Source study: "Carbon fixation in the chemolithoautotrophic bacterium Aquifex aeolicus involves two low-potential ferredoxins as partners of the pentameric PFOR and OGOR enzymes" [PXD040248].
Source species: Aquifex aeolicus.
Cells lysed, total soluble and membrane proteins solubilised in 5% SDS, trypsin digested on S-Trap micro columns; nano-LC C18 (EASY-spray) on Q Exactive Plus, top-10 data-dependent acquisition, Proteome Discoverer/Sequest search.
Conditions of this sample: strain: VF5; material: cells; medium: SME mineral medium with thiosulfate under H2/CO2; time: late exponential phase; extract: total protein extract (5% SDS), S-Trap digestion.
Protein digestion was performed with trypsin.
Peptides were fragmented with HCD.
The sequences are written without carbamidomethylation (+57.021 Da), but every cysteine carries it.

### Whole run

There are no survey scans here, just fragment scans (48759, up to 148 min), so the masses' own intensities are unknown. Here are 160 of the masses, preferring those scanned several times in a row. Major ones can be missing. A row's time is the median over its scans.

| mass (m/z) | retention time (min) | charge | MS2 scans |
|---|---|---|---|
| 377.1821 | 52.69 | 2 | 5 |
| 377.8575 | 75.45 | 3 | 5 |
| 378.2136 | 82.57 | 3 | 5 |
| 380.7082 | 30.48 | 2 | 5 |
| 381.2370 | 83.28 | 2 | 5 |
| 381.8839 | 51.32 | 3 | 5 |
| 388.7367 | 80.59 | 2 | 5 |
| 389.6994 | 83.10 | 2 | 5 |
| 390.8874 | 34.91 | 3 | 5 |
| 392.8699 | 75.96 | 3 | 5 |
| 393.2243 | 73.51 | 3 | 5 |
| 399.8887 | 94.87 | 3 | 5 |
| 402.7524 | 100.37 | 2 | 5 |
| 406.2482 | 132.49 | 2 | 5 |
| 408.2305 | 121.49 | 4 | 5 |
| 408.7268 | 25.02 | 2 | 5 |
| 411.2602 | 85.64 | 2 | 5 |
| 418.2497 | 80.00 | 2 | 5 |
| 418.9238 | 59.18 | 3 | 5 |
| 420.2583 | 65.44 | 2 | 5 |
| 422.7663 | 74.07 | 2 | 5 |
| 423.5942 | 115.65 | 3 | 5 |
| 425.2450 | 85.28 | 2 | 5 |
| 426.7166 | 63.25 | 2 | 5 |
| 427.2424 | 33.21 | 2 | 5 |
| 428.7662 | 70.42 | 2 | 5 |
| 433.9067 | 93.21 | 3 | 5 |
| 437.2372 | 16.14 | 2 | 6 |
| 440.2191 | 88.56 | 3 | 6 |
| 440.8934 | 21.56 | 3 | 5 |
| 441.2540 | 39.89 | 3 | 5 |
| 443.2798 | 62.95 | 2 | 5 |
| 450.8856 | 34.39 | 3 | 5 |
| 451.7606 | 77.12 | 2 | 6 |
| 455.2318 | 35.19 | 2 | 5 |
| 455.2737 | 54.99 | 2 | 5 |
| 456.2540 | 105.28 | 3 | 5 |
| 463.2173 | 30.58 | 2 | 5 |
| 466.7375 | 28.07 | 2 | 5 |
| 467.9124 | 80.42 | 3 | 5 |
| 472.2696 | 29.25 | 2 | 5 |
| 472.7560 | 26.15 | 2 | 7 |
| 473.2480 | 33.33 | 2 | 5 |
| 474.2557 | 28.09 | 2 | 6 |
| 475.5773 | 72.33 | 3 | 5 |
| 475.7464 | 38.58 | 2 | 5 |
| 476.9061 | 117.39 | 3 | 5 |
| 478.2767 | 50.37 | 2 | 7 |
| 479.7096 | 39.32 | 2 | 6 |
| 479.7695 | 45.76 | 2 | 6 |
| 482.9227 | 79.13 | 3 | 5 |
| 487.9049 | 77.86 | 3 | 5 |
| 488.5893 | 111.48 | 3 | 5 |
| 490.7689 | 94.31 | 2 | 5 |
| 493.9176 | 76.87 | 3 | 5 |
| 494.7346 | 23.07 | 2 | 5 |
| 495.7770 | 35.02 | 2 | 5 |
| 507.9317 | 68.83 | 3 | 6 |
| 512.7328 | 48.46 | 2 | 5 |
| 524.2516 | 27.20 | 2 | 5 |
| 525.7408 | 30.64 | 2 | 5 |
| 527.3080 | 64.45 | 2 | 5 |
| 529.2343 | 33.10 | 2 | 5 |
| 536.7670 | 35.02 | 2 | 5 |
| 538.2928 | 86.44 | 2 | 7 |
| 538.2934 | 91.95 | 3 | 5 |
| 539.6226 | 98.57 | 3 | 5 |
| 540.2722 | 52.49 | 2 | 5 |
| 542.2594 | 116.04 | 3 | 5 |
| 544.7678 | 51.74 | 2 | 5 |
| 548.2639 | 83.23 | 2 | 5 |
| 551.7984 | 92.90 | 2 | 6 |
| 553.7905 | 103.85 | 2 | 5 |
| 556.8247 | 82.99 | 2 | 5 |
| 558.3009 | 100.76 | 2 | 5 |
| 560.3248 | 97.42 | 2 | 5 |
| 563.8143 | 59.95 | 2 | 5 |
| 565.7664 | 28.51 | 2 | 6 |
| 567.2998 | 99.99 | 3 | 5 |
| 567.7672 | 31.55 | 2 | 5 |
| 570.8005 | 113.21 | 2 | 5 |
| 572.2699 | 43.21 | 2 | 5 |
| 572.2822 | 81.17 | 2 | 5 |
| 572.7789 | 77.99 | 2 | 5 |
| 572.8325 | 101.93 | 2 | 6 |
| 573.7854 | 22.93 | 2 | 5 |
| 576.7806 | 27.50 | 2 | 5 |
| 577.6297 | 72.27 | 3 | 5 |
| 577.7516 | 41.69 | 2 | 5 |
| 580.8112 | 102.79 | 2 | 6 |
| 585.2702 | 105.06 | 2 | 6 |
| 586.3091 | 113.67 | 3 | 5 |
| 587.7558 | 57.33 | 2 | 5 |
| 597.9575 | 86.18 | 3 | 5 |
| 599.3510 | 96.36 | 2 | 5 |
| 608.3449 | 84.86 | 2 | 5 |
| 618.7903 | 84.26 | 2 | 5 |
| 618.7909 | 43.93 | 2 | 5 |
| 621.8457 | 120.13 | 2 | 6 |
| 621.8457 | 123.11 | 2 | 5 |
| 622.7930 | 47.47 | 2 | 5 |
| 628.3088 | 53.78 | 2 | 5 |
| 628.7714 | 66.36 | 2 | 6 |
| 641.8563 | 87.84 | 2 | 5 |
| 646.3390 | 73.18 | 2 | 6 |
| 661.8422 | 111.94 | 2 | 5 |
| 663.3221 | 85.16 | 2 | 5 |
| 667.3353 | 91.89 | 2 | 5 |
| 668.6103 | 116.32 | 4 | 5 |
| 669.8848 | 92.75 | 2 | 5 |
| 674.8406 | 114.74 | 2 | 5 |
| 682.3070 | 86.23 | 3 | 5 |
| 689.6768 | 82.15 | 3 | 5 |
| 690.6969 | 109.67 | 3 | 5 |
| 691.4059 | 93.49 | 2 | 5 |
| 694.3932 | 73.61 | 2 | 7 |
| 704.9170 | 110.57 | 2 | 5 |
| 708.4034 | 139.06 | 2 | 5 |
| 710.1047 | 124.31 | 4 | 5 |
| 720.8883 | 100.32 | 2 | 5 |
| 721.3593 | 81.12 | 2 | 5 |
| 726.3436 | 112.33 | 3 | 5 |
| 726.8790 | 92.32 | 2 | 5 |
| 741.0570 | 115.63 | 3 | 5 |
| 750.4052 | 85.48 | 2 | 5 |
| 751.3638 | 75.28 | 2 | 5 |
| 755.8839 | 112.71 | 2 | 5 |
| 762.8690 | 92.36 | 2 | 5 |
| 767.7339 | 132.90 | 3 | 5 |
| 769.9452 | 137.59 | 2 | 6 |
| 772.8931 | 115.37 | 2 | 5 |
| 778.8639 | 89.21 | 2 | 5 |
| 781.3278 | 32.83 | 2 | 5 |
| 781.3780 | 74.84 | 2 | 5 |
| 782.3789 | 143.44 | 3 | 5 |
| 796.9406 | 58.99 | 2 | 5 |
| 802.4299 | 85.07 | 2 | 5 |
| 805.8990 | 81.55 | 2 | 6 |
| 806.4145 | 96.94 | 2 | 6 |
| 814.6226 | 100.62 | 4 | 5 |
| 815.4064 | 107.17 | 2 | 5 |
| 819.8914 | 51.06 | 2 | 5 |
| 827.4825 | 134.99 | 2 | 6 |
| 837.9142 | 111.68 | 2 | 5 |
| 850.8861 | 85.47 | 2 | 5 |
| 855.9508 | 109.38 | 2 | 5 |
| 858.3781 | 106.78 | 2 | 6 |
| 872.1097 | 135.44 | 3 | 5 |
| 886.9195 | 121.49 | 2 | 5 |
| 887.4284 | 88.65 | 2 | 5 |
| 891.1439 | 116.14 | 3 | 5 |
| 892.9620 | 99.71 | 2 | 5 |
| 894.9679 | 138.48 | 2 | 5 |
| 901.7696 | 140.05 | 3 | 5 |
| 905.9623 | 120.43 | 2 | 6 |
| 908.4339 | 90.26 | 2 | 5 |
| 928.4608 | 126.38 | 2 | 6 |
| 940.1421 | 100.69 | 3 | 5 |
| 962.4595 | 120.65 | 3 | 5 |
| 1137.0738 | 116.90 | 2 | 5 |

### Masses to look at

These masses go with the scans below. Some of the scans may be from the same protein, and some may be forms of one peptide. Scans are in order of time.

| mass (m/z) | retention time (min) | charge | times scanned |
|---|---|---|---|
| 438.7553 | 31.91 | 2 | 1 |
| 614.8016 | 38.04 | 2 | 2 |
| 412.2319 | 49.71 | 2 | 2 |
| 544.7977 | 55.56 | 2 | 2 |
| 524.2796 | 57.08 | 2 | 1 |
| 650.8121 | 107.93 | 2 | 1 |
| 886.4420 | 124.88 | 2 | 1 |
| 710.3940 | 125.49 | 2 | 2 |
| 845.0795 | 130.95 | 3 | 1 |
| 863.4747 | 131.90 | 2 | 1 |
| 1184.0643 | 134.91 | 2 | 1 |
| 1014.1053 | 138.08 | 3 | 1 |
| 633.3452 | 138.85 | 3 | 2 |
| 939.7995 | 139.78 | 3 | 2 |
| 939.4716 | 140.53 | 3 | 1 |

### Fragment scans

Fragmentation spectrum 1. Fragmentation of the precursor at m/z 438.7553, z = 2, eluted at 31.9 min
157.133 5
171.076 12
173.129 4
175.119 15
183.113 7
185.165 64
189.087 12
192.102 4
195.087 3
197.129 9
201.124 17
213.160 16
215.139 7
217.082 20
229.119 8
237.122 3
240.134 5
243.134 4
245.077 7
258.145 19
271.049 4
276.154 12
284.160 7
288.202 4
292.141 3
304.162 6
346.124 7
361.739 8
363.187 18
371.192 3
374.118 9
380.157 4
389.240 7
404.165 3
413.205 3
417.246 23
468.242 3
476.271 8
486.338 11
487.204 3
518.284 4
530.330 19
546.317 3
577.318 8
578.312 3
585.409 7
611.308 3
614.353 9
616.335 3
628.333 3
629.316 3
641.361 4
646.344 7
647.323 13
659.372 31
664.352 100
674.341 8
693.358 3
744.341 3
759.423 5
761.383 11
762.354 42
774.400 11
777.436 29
Explained peaks: 276.154 = y(2)+; 363.187 = y(3)+; 476.271 = y(4)+; 577.318 = y(5)+; 664.352 = y(6)+; 777.436 = y(7)+; 213.160 = b(2)+; 258.145 = y(2)-H2O+; 646.344 = y(6)-H2O+; 647.323 = y(6)-NH3+; 759.423 = y(7)-H2O+; 185.165 = a(2)+; 171.076 = ST-H2O internal; 173.129 = LS-CO internal; 183.113 = LS-H2O internal; 189.087 = ST internal; 197.129 = TL-H2O internal; 201.124 = LS internal; 215.139 = TL internal; 217.082 = SE internal
Call: VLSTLSEK (confident, 99%)
Source protein: RNA polymerase sigma factor SigA (rpoD, O67464)

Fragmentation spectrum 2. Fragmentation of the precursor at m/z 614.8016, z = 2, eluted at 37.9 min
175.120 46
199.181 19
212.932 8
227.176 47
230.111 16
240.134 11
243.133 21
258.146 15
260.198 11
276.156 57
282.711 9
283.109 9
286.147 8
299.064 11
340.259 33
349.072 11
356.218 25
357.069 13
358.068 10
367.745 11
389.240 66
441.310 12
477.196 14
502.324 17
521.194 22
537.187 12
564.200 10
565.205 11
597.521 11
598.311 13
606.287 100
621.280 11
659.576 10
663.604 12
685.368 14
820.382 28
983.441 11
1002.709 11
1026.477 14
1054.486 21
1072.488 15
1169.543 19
Explained peaks: 175.120 = y(1)+; 685.368 = y(5)+; 1072.488 = y(8)+; 286.147 = b(2)+; 820.382 = b(6)+; 983.441 = b(7)+; 1054.486 = b(8)+; 606.287 = prec-NH3++
Call: REEEIYYAR (confident, 99%)
Source protein: RNA polymerase sigma factor SigA (rpoD, O67464)

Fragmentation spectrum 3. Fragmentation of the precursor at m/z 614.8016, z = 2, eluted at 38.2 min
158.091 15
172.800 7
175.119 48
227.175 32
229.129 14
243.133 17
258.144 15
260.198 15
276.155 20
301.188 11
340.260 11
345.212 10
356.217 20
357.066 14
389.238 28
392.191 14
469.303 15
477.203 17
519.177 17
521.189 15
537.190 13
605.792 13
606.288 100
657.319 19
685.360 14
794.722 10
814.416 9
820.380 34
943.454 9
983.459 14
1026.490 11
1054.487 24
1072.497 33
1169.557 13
Same precursor as scan 2 and at about the same time. Shared peaks include scan 2's b(6)+, b(7)+, b(8)+, y(1)+, y(5)+ and y(8)+.
Explained peaks: 175.119 = y(1)+; 685.360 = y(5)+; 814.416 = y(6)+; 943.454 = y(7)+; 1072.497 = y(8)+; 657.319 = b(5)+; 820.380 = b(6)+; 983.459 = b(7)+; 1054.487 = b(8)+; 158.091 = y(1)-NH3+; 229.129 = y(2)-NH3+; 392.191 = y(3)-NH3+; 1026.490 = a(8)+; 605.792 = prec-H2O++; 606.288 = prec-NH3++; 243.133 = EI internal
Call: REEEIYYAR (confident, 99%)
Source protein: RNA polymerase sigma factor SigA (rpoD, O67464)

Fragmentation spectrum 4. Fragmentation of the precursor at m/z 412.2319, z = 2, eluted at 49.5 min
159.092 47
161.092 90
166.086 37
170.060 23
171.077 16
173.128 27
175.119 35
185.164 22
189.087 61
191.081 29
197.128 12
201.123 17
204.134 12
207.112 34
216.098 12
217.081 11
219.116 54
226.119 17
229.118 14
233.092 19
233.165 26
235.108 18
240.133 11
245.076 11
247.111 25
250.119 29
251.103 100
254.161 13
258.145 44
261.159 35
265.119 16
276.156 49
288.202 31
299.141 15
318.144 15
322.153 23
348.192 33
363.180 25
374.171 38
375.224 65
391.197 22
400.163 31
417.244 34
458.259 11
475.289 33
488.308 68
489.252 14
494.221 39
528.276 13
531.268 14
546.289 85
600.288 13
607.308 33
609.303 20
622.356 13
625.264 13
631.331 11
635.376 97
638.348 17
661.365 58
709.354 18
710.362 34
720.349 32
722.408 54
Explained peaks: 276.156 = y(2)+; 375.224 = y(3)+; 488.308 = y(4)+; 635.376 = y(5)+; 722.408 = y(6)+; 189.087 = b(2)+; 258.145 = y(2)-H2O+; 171.077 = b(2)-H2O+; 318.144 = b(3)-H2O+; 161.092 = a(2)+; 348.192 = SFL internal
Call: TSFLVEK (confident, 99%)
Source protein: RNA polymerase sigma factor SigA (rpoD, O67464)

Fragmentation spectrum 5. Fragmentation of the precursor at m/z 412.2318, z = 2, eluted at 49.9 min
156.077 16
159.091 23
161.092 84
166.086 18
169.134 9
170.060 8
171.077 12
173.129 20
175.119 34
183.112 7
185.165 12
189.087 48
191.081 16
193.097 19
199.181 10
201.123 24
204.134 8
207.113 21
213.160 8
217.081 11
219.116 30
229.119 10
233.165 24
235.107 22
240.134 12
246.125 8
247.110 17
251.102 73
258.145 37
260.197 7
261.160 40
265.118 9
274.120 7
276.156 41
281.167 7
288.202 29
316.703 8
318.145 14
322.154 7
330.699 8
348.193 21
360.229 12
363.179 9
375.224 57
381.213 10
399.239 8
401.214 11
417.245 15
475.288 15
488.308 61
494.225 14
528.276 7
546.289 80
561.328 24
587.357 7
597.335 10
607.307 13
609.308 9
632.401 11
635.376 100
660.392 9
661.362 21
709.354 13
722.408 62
The same precursor as scan 4 and at about the same time. Recurring here: scan 4's b(2)+, y(2)+, y(3)+, y(4)+, y(5)+ and y(6)+.
Explained peaks: 276.156 = y(2)+; 375.224 = y(3)+; 488.308 = y(4)+; 635.376 = y(5)+; 722.408 = y(6)+; 189.087 = b(2)+; 258.145 = y(2)-H2O+; 171.077 = b(2)-H2O+; 318.145 = b(3)-H2O+; 161.092 = a(2)+; 348.193 = SFL internal; 360.229 = FLV internal
Call: TSFLVEK (confident, 99%)
Source protein: RNA polymerase sigma factor SigA (rpoD, O67464)

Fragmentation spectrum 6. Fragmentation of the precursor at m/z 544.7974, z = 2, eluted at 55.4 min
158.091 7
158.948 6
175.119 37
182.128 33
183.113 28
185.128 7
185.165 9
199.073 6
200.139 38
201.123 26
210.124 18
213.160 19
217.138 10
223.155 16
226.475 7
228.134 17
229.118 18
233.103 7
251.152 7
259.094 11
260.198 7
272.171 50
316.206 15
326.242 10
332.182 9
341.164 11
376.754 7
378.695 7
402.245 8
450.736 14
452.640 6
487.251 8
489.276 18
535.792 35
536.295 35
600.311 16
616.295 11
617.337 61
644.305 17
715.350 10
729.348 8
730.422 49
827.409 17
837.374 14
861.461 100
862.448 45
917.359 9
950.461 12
Explained peaks: 175.119 = y(1)+; 402.245 = y(3)+; 489.276 = y(4)+; 617.337 = y(5)+; 730.422 = y(6)+; 861.461 = y(7)+; 228.134 = b(2)+; 600.311 = b(5)+; 158.091 = y(1)-NH3+; 210.124 = b(2)-H2O+; 341.164 = b(3)-H2O+; 200.139 = a(2)+; 535.792 = prec-H2O++; 536.295 = prec-H2O++ isotope
Call: QVMIQSNLR (confident, 99%)
Source protein: RNA polymerase sigma factor SigA (rpoD, O67464)

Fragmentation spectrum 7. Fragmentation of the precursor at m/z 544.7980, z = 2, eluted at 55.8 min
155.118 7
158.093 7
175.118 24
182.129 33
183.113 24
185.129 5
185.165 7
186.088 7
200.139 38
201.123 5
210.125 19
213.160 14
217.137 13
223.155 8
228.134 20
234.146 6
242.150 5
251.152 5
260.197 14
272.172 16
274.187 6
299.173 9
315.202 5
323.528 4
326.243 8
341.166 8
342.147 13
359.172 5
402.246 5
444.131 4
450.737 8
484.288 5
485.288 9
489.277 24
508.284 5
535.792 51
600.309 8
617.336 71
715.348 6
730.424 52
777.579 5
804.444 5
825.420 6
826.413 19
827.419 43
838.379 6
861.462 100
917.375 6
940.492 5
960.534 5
Same precursor as scan 6 and at about the same time. The peaks in common include that scan's b(2)+, b(5)+, y(1)+, y(3)+, y(4)+, y(5)+, y(6)+ and y(7)+.
Explained peaks: 175.118 = y(1)+; 402.246 = y(3)+; 489.277 = y(4)+; 617.336 = y(5)+; 730.424 = y(6)+; 861.462 = y(7)+; 960.534 = y(8)+; 228.134 = b(2)+; 359.172 = b(3)+; 600.309 = b(5)+; 158.093 = y(1)-NH3+; 210.125 = b(2)-H2O+; 341.166 = b(3)-H2O+; 342.147 = b(3)-NH3+; 200.139 = a(2)+; 535.792 = prec-H2O++; 242.150 = IQ internal
Call: QVMIQSNLR (confident, 99%)
Source protein: RNA polymerase sigma factor SigA (rpoD, O67464)

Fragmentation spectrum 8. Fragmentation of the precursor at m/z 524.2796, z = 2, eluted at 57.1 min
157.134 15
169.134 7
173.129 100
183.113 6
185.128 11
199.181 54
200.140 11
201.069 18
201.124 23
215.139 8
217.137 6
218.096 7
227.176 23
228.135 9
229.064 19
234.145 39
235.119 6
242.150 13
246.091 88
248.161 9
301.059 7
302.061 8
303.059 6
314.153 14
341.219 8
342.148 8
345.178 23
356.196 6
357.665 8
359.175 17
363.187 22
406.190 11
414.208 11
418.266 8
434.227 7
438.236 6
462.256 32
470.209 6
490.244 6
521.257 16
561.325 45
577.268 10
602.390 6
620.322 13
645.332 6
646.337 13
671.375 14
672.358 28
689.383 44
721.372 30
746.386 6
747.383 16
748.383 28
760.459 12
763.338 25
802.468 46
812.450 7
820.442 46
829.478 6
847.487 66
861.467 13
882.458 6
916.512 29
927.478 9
Explained peaks: 234.145 = y(2)+; 363.187 = y(3)+; 462.256 = y(4)+; 561.325 = y(5)+; 689.383 = y(6)+; 802.468 = y(7)+; 916.512 = y(8)+; 246.091 = b(2)+; 359.175 = b(3)+; 345.178 = y(3)-H2O+; 671.375 = y(6)-H2O+; 672.358 = y(6)-NH3+; 229.064 = b(2)-NH3+; 342.148 = b(3)-NH3+; 470.209 = b(4)-NH3+; 218.096 = a(2)+; 341.219 = IQV internal; 356.196 = NIQ internal
Call: MNIQVVESK (confident, 99%)
Source protein: RNA polymerase sigma factor SigA (rpoD, O67464)

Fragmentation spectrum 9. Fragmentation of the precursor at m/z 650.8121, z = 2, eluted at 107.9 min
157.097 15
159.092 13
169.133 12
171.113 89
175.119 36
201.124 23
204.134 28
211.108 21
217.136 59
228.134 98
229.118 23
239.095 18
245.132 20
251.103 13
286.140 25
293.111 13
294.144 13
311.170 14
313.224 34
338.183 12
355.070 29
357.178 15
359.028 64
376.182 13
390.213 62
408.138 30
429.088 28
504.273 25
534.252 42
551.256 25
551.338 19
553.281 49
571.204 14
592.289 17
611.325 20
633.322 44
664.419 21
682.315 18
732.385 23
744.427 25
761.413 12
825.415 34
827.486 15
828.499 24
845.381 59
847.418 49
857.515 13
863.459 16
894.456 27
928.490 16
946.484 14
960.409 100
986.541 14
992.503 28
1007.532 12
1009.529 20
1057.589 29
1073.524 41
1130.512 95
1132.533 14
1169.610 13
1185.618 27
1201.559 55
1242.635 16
Explained peaks: 204.134 = y(2)+; 390.213 = y(3)+; 553.281 = y(4)+; 682.315 = y(5)+; 845.381 = y(6)+; 960.409 = y(7)+; 1130.512 = y(9)+; 1201.559 = y(10)+; 171.113 = b(2)+; 228.134 = b(3)+; 286.140 = GID internal; 357.178 = AGID internal; 408.138 = DYE internal; 571.204 = DYEY internal; 159.092 = imm. W
Call: VAGIDYEYWGK (confident, 99%)
Source protein: tetrahydrofolate synthase (folC, O67833)
Probably mixed in: VPVKDPEELVDVVGTGGDK, 3+, precursor 651.68. Ions: 376.182 = y(4)+; 534.252 = y(6)+; 633.322 = y(7)+; 732.385 = y(8)+; 847.418 = y(9)+; 894.456 = b(8)+; 946.484 = y(10)+

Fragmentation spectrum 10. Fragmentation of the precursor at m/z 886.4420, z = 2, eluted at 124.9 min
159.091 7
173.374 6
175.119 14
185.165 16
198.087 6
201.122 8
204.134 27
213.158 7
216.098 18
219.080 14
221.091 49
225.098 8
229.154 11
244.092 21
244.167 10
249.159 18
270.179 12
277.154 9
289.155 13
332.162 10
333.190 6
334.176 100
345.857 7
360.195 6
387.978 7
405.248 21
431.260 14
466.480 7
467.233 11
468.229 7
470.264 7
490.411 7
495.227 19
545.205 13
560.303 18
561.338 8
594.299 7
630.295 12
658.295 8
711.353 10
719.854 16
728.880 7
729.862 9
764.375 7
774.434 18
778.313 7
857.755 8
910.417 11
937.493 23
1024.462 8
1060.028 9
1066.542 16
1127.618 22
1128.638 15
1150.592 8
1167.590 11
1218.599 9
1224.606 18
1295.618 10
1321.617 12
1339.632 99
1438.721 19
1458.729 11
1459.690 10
Explained peaks: 204.134 = y(2)+; 431.260 = y(4)+; 560.303 = y(5)+; 774.434 = y(7)+; 937.493 = y(8)+; 1066.542 = y(9)+; 1167.590 = y(10)+; 1224.606 = y(11)+; 1339.632 = y(12)+; 719.854 = y(13)++; 221.091 = b(2)+; 334.176 = b(3)+; 1321.617 = y(12)-H2O+; 185.165 = LV-CO internal; 213.158 = LV internal; 270.179 = GLV internal
Call: YGLVDGTEYTLEQVGK (confident, 99%)
Source protein: RNA polymerase sigma factor SigA (rpoD, O67464)

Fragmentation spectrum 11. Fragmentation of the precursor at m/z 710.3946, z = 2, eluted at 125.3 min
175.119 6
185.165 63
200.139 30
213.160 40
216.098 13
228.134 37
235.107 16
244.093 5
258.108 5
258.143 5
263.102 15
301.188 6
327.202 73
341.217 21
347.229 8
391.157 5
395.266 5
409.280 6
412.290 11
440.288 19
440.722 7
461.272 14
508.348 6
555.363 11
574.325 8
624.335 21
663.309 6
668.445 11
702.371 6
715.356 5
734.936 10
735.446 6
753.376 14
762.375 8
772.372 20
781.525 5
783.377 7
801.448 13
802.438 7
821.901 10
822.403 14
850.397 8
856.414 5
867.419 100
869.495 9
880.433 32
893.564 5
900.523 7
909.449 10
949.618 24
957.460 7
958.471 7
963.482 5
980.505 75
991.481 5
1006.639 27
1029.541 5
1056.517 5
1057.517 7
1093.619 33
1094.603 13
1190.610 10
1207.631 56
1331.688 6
Explained peaks: 347.229 = y(3)+; 461.272 = y(4)+; 624.335 = y(5)+; 753.376 = y(6)+; 867.419 = y(7)+; 980.505 = y(8)+; 1207.631 = y(10)+; 213.160 = b(2)+; 327.202 = b(3)+; 440.288 = b(4)+; 850.397 = y(7)-NH3+; 963.482 = y(8)-NH3+; 1190.610 = y(10)-NH3+; 185.165 = a(2)+; 412.290 = a(4)+; 200.139 = LN-CO internal; 216.098 = NE-CO internal; 228.134 = LN internal; 244.093 = NE internal; 341.217 = LNL internal
Call: VLNLINEYNSLK (confident, 99%)
Source protein: RNA polymerase sigma factor SigA (rpoD, O67464)

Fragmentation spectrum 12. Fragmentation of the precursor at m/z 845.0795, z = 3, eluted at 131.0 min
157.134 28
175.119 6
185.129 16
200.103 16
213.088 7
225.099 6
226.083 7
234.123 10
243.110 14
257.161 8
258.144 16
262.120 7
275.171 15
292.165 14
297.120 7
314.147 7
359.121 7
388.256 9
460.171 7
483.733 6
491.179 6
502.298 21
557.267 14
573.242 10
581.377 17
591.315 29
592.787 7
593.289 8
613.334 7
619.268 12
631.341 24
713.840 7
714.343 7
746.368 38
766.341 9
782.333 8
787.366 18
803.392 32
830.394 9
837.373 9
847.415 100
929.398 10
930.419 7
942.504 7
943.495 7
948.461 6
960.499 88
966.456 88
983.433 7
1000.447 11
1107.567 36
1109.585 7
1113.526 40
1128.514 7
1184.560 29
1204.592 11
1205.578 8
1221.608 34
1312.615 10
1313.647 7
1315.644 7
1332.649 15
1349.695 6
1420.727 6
Explained peaks: 275.171 = y(2)+; 388.256 = y(3)+; 502.298 = y(4)+; 631.341 = y(5)+; 746.368 = y(6)+; 847.415 = y(7)+; 960.499 = y(8)+; 1107.567 = y(9)+; 1221.608 = y(10)+; 185.129 = b(2)+; 591.315 = b(5)+; 803.392 = b(7)+; 966.456 = b(8)+; 483.733 = b(8)++; 1113.526 = b(9)+; 557.267 = b(9)++; 1184.560 = b(10)+; 592.787 = b(10)++; 1312.615 = b(11)+; 713.840 = b(12)++; 787.366 = b(13)++; 257.161 = y(2)-H2O+; 258.144 = y(2)-NH3+; 613.334 = y(5)-H2O+; 830.394 = y(7)-NH3+; 1204.592 = y(10)-NH3+; 1332.649 = y(11)-NH3+; 157.134 = a(2)+; 200.103 = AQ internal; 213.088 = DP internal; 234.123 = NF-CO internal; 243.110 = QN internal; 262.120 = NF internal; 292.165 = YK internal; 314.147 = AQN internal; 359.121 = DEN internal; 460.171 = TDEN internal; 491.179 = DPDY internal; 593.289 = b(10)++ isotope; 714.343 = b(12)++ isotope
Call: ALYKDPDYFAQNFLTDENLQK (confident, 99%)
Source protein: RNA polymerase sigma factor SigA (rpoD, O67464)

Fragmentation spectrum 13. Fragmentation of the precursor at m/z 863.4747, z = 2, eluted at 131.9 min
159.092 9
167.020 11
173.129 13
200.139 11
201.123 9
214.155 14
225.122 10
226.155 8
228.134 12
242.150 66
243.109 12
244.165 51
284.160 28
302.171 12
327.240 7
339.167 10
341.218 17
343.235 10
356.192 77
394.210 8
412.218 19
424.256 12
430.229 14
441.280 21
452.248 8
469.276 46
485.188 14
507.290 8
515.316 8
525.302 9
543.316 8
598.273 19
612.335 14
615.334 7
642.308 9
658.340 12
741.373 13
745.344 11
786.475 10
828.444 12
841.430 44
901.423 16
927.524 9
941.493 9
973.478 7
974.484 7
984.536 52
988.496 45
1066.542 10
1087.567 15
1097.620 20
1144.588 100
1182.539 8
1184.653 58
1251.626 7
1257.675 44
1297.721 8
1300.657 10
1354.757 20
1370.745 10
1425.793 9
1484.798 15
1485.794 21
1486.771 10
Explained peaks: 244.165 = y(2)+; 615.334 = y(5)+; 841.430 = y(7)+; 988.496 = y(8)+; 1087.567 = y(9)+; 1144.588 = y(10)+; 1257.675 = y(11)+; 1370.745 = y(12)+; 1484.798 = y(13)+; 242.150 = b(2)+; 356.192 = b(3)+; 469.276 = b(4)+; 226.155 = y(2)-H2O+; 225.122 = b(2)-NH3+; 339.167 = b(3)-NH3+; 452.248 = b(4)-NH3+; 214.155 = a(2)+; 441.280 = a(4)+; 200.139 = NL-CO internal; 228.134 = NL internal; 243.109 = QN internal; 341.218 = NLI internal; 485.188 = PEEE internal; 598.273 = PEEEL internal; 1485.794 = y(13)+ isotope
Call: IQNLIGVFPEEELPK (confident, 99%)
Source protein: RNA polymerase sigma factor SigA (rpoD, O67464)
Probably mixed in: STLAGISIGVEDLQVPK, 2+, precursor 863.98. Ions: 302.171 = b(3)+; 343.235 = y(3)+; 430.229 = b(5)+; 543.316 = b(6)+; 828.444 = y(7)+; 984.536 = y(9)+; 1097.620 = y(10)+; 1184.653 = y(11)+; 1354.757 = y(13)+; 1425.793 = y(14)+

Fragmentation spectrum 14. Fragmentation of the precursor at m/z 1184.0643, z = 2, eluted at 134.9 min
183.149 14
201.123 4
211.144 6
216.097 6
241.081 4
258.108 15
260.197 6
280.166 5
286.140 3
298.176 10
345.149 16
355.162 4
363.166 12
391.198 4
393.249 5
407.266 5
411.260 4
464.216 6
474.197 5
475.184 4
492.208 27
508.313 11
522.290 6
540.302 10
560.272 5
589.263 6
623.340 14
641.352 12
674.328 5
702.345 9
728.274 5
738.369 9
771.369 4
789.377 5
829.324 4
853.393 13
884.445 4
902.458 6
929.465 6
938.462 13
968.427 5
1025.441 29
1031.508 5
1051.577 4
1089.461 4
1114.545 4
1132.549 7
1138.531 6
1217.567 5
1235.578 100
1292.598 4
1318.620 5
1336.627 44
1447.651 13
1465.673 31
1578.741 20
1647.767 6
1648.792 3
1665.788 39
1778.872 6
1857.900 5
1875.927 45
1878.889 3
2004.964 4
Explained peaks: 260.197 = y(2)+; 407.266 = y(3)+; 508.313 = y(4)+; 623.340 = y(5)+; 738.369 = y(6)+; 853.393 = y(7)+; 968.427 = y(8)+; 1025.441 = y(9)+; 1138.531 = y(10)+; 1235.578 = y(11)+; 1336.627 = y(12)+; 1465.673 = y(13)+; 1578.741 = y(14)+; 1665.788 = y(15)+; 1778.872 = y(16)+; 1875.927 = y(17)+; 938.462 = y(17)++; 2004.964 = y(18)+; 363.166 = b(3)+; 492.208 = b(4)+; 589.263 = b(5)+; 702.345 = b(6)+; 789.377 = b(7)+; 902.458 = b(8)+; 1031.508 = b(9)+; 1132.549 = b(10)+; 1217.567 = y(11)-H2O+; 1318.620 = y(12)-H2O+; 1447.651 = y(13)-H2O+; 1647.767 = y(15)-H2O+; 1857.900 = y(17)-H2O+; 929.465 = y(17)-H2O++; 474.197 = b(4)-H2O+; 475.184 = b(4)-NH3+; 771.369 = b(7)-H2O+; 884.445 = b(8)-H2O+; 1114.545 = b(10)-H2O+; 464.216 = a(4)+; 183.149 = PI-CO internal; 201.123 = IS internal; 211.144 = PI internal; 216.097 = SQ internal; 258.108 = QE internal; 280.166 = PIS-H2O internal; 286.140 = IGD internal; 298.176 = PIS internal; 355.162 = QEP internal; 411.260 = PISL internal; 540.302 = PISLE internal; 641.352 = PISLET internal
Call: FSQEPISLETPIGDDDDTFLK (confident, 99%)
Source protein: RNA polymerase sigma factor SigA (rpoD, O67464)

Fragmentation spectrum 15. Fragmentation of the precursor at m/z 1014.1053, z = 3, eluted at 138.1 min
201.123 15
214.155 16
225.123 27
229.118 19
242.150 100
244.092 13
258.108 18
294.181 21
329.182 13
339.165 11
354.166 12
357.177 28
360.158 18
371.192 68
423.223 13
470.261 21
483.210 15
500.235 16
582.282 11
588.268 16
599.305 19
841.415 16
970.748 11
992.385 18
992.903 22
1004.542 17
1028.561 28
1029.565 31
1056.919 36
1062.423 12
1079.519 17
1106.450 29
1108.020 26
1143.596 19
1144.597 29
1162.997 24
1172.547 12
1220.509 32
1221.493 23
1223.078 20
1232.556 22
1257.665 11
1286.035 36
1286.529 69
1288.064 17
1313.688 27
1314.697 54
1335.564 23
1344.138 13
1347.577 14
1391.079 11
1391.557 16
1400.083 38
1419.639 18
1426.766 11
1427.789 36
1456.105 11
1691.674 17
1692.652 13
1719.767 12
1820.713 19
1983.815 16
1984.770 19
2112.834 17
Explained peaks: 294.181 = y(2)+; 423.223 = y(3)+; 841.415 = y(6)+; 1232.556 = y(9)+; 1347.577 = y(10)+; 1691.674 = y(13)+; 1820.713 = y(14)+; 992.385 = y(15)++; 2112.834 = y(16)+; 1056.919 = y(16)++; 1106.450 = y(17)++; 1162.997 = y(18)++; 1220.509 = y(19)++; 1286.035 = y(20)++; 1335.564 = y(21)++; 1400.083 = y(22)++; 242.150 = b(2)+; 371.192 = b(3)+; 470.261 = b(4)+; 1391.079 = y(22)-H2O++; 1391.557 = y(22)-NH3++; 225.123 = b(2)-NH3+; 354.166 = b(3)-NH3+; 214.155 = a(2)+; 201.123 = EV-CO internal; 229.118 = EV internal; 244.092 = EN internal; 258.108 = QE internal; 339.165 = QEV-H2O internal; 357.177 = QEV internal; 360.158 = EVM internal; 1286.529 = y(20)++ isotope
Call: IQEVMDLVEYENDDDFEDRFDEFK (confident, 99%)
Source protein: RNA polymerase sigma factor SigA (rpoD, O67464)
Probably mixed in: QIEEVLGLDPEEAILASAK, 2+, precursor 1013.04. Ions: 500.235 = b(4)+; 599.305 = b(5)+; 1028.561 = y(10)+; 1143.596 = y(11)+; 1313.688 = y(13)+

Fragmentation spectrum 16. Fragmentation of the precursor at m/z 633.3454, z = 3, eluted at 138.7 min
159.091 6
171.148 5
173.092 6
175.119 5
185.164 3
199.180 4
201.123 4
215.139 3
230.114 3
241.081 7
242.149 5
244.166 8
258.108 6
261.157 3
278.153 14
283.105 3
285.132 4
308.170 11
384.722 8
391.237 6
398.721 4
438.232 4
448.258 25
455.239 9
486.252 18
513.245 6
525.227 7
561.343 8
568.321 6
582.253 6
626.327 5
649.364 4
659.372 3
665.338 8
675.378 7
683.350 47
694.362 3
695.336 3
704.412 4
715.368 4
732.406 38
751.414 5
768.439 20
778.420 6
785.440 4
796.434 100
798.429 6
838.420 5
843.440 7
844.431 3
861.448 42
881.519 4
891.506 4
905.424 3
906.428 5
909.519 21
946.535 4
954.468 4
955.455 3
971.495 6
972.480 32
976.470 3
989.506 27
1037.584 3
Explained peaks: 278.153 = y(2)+; 391.237 = y(3)+; 448.258 = y(4)+; 561.343 = y(5)+; 675.378 = y(6)+; 732.406 = y(7)+; 861.448 = y(8)+; 989.506 = y(9)+; 308.170 = b(3)+; 455.239 = b(4)+; 568.321 = b(5)+; 683.350 = b(6)+; 796.434 = b(7)+; 398.721 = b(7)++; 909.519 = b(8)+; 1037.584 = b(9)+; 843.440 = y(8)-H2O+; 971.495 = y(9)-H2O+; 972.480 = y(9)-NH3+; 486.252 = y(9)-H2O++; 665.338 = b(6)-H2O+; 778.420 = b(7)-H2O+; 891.506 = b(8)-H2O+; 768.439 = a(7)+; 881.519 = a(8)+; 230.114 = QE-CO internal; 242.149 = IQ internal; 258.108 = QE internal; 285.132 = HF internal; 513.245 = HFLD internal
Call: GLHFLDLIQEGNIGLMK (confident, 99%)
Source protein: RNA polymerase sigma factor SigA (rpoD, O67464)

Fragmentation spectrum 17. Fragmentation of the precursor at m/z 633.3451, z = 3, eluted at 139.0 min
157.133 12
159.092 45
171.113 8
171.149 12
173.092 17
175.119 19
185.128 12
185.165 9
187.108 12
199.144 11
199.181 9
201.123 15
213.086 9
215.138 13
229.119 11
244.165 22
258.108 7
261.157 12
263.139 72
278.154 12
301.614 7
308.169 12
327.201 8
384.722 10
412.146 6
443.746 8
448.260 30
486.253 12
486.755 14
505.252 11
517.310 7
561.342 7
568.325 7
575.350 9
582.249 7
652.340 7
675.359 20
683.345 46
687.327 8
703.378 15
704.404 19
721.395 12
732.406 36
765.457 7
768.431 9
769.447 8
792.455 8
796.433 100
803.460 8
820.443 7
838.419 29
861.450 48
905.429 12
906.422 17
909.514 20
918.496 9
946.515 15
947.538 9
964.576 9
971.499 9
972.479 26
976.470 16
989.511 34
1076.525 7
Same precursor as scan 16 and at about the same time. The peaks in common include scan 16's b(7)+, b(8)+, y(2)+, y(4)+, y(5)+, y(7)+, y(8)+ and y(9)+.
Explained peaks: 278.154 = y(2)+; 448.260 = y(4)+; 561.342 = y(5)+; 732.406 = y(7)+; 861.450 = y(8)+; 989.511 = y(9)+; 171.113 = b(2)+; 308.169 = b(3)+; 568.325 = b(5)+; 683.345 = b(6)+; 796.433 = b(7)+; 909.514 = b(8)+; 971.499 = y(9)-H2O+; 972.479 = y(9)-NH3+; 486.253 = y(9)-H2O++; 486.755 = y(9)-H2O++ isotope
Call: GLHFLDLIQEGNIGLMK (confident, 99%)
Source protein: RNA polymerase sigma factor SigA (rpoD, O67464)

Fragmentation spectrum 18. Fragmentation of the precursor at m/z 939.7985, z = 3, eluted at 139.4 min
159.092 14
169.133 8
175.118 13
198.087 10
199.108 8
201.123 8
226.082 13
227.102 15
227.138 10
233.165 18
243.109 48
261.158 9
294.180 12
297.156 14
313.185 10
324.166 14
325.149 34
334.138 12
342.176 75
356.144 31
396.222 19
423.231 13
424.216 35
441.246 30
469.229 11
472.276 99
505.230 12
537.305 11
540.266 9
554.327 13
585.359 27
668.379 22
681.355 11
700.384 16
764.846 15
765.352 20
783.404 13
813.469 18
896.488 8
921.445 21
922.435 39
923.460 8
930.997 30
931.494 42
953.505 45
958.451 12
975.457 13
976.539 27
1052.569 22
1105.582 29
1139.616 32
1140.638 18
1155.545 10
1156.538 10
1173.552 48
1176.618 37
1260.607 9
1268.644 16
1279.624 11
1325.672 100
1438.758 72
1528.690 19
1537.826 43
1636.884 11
Explained peaks: 472.276 = y(4)+; 585.359 = y(5)+; 700.384 = y(6)+; 813.469 = y(7)+; 976.539 = y(8)+; 1105.582 = y(9)+; 1176.618 = y(10)+; 261.158 = b(2)+; 975.457 = b(8)+; 1173.552 = b(10)+; 1528.690 = b(13)+; 764.846 = b(13)++; 921.445 = b(16)++; 1155.545 = b(10)-H2O+; 1156.538 = b(10)-NH3+; 233.165 = a(2)+; 356.144 = PEE internal; 469.229 = PEEI internal; 540.266 = PEEIA internal; 765.352 = b(13)++ isotope
Call: LFQEN[+0.9840]GREPTPEEIAEYLDIPVEK (leaning, 80%)
Source protein: RNA polymerase sigma factor SigA (rpoD, O67464), if the peptide is right

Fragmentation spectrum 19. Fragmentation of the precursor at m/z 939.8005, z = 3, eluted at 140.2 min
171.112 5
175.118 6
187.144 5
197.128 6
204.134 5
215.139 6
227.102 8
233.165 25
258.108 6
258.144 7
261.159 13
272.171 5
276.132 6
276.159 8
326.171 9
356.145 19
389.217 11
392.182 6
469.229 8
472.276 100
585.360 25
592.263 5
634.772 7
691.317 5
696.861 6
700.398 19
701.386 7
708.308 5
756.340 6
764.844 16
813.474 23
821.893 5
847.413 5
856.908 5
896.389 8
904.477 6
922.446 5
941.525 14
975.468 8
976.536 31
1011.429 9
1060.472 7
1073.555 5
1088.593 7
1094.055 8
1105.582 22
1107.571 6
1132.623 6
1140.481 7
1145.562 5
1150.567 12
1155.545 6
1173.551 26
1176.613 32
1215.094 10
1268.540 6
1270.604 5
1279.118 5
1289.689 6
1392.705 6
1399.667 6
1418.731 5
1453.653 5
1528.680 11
Explained peaks: 276.159 = y(2)+; 472.276 = y(4)+; 585.360 = y(5)+; 700.398 = y(6)+; 813.474 = y(7)+; 976.536 = y(8)+; 1105.582 = y(9)+; 1176.613 = y(10)+; 1289.689 = y(11)+; 1418.731 = y(12)+; 1150.567 = y(20)++; 1215.094 = y(21)++; 1279.118 = y(22)++; 261.159 = b(2)+; 389.217 = b(3)+; 975.468 = b(8)+; 1173.551 = b(10)+; 1270.604 = b(11)+; 1399.667 = b(12)+; 1528.680 = b(13)+; 764.844 = b(13)++; 856.908 = b(15)++; 258.144 = y(2)-H2O+; 1155.545 = b(10)-H2O+; 691.317 = b(12)-H2O++; 756.340 = b(13)-NH3++; 233.165 = a(2)+; 1145.562 = a(10)+; 197.128 = PV internal; 227.102 = EP internal; 258.108 = QE internal; 276.132 = FQ internal; 326.171 = DIP internal; 356.145 = PEE internal; 392.182 = YLD internal; 469.229 = PEEI internal
Call: LFQEN[+0.9840]GREPTPEEIAEYLDIPVEK (fairly confident, 90%)
Source protein: RNA polymerase sigma factor SigA (rpoD, O67464)

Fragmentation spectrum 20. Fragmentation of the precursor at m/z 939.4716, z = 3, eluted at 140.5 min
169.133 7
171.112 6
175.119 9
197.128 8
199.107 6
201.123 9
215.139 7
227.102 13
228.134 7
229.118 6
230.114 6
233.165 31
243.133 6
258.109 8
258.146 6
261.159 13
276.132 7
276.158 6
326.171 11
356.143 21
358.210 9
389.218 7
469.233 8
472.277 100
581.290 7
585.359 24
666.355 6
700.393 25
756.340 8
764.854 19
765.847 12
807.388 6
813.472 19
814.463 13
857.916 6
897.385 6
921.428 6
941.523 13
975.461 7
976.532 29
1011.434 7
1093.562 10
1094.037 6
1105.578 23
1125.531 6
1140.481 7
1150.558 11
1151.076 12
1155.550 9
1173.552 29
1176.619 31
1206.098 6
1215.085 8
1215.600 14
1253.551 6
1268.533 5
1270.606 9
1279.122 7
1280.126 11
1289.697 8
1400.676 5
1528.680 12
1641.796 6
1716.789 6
Relative to scan 19, this peptide measures about 0.99 Da lighter. Shared peaks include scan 19's y(4)+, y(5)+, y(6)+, y(7)+, y(8)+, y(9)+, y(10)+ and y(11)+.
Explained peaks: 276.158 = y(2)+; 472.277 = y(4)+; 585.359 = y(5)+; 700.393 = y(6)+; 813.472 = y(7)+; 976.532 = y(8)+; 1105.578 = y(9)+; 1176.619 = y(10)+; 1289.697 = y(11)+; 261.159 = b(2)+; 389.218 = b(3)+; 258.146 = y(2)-H2O+; 1206.098 = y(21)-NH3++; 1155.550 = b(10)-NH3+; 233.165 = a(2)+; 169.133 = PV-CO internal; 171.112 = PT-CO internal; 197.128 = PV internal; 199.107 = PT internal; 201.123 = LD-CO internal; 215.139 = EI-CO internal; 227.102 = EP internal; 229.118 = LD internal; 230.114 = QE-CO internal; 243.133 = EI internal; 258.109 = QE internal; 276.132 = FQ internal; 326.171 = DIP internal; 356.143 = PEE internal
Call: LFQENGREPTPEEIAEYLDIPVEK (fairly confident, 90%)
Source protein: RNA polymerase sigma factor SigA (rpoD, O67464)

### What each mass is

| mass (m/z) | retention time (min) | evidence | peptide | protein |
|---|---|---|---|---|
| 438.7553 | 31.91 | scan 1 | VLSTLSEK | rpoD |
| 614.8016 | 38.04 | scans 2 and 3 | REEEIYYAR | rpoD |
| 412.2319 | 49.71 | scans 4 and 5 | TSFLVEK | rpoD |
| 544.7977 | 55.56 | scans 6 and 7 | QVMIQSNLR | rpoD |
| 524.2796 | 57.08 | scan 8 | MNIQVVESK | rpoD |
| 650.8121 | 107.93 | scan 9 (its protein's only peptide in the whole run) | VAGIDYEYWGK | folC (rests on one peptide) |
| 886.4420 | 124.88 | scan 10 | YGLVDGTEYTLEQVGK | rpoD |
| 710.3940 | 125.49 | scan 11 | VLNLINEYNSLK | rpoD |
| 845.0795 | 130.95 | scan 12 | ALYKDPDYFAQNFLTDENLQK | rpoD |
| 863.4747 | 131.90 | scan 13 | IQNLIGVFPEEELPK | rpoD |
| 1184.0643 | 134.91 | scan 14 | FSQEPISLETPIGDDDDTFLK | rpoD |
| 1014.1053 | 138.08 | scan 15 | IQEVMDLVEYENDDDFEDRFDEFK | rpoD |
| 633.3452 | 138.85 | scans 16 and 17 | GLHFLDLIQEGNIGLMK | rpoD |
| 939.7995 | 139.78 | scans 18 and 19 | LFQEN[+0.9840]GREPTPEEIAEYLDIPVEK | rpoD |
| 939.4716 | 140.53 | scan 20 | LFQENGREPTPEEIAEYLDIPVEK | rpoD |

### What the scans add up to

- Scans 1, 2, 3, 4, 5, 6, 7, 8, 10, 11, 12, 13, 14, 15, 16, 17, 19 and 20: 13 peptides of RNA polymerase sigma factor SigA (rpoD, O67464). These scans cover residues 49-57, 105-113, 129-135, 150-173, 260-280, 292-303, 309-323, 340-348, 361-377, 433-456, 463-483, 510-517 and 526-541 of its 575 residues. Scan 18 may belong here too.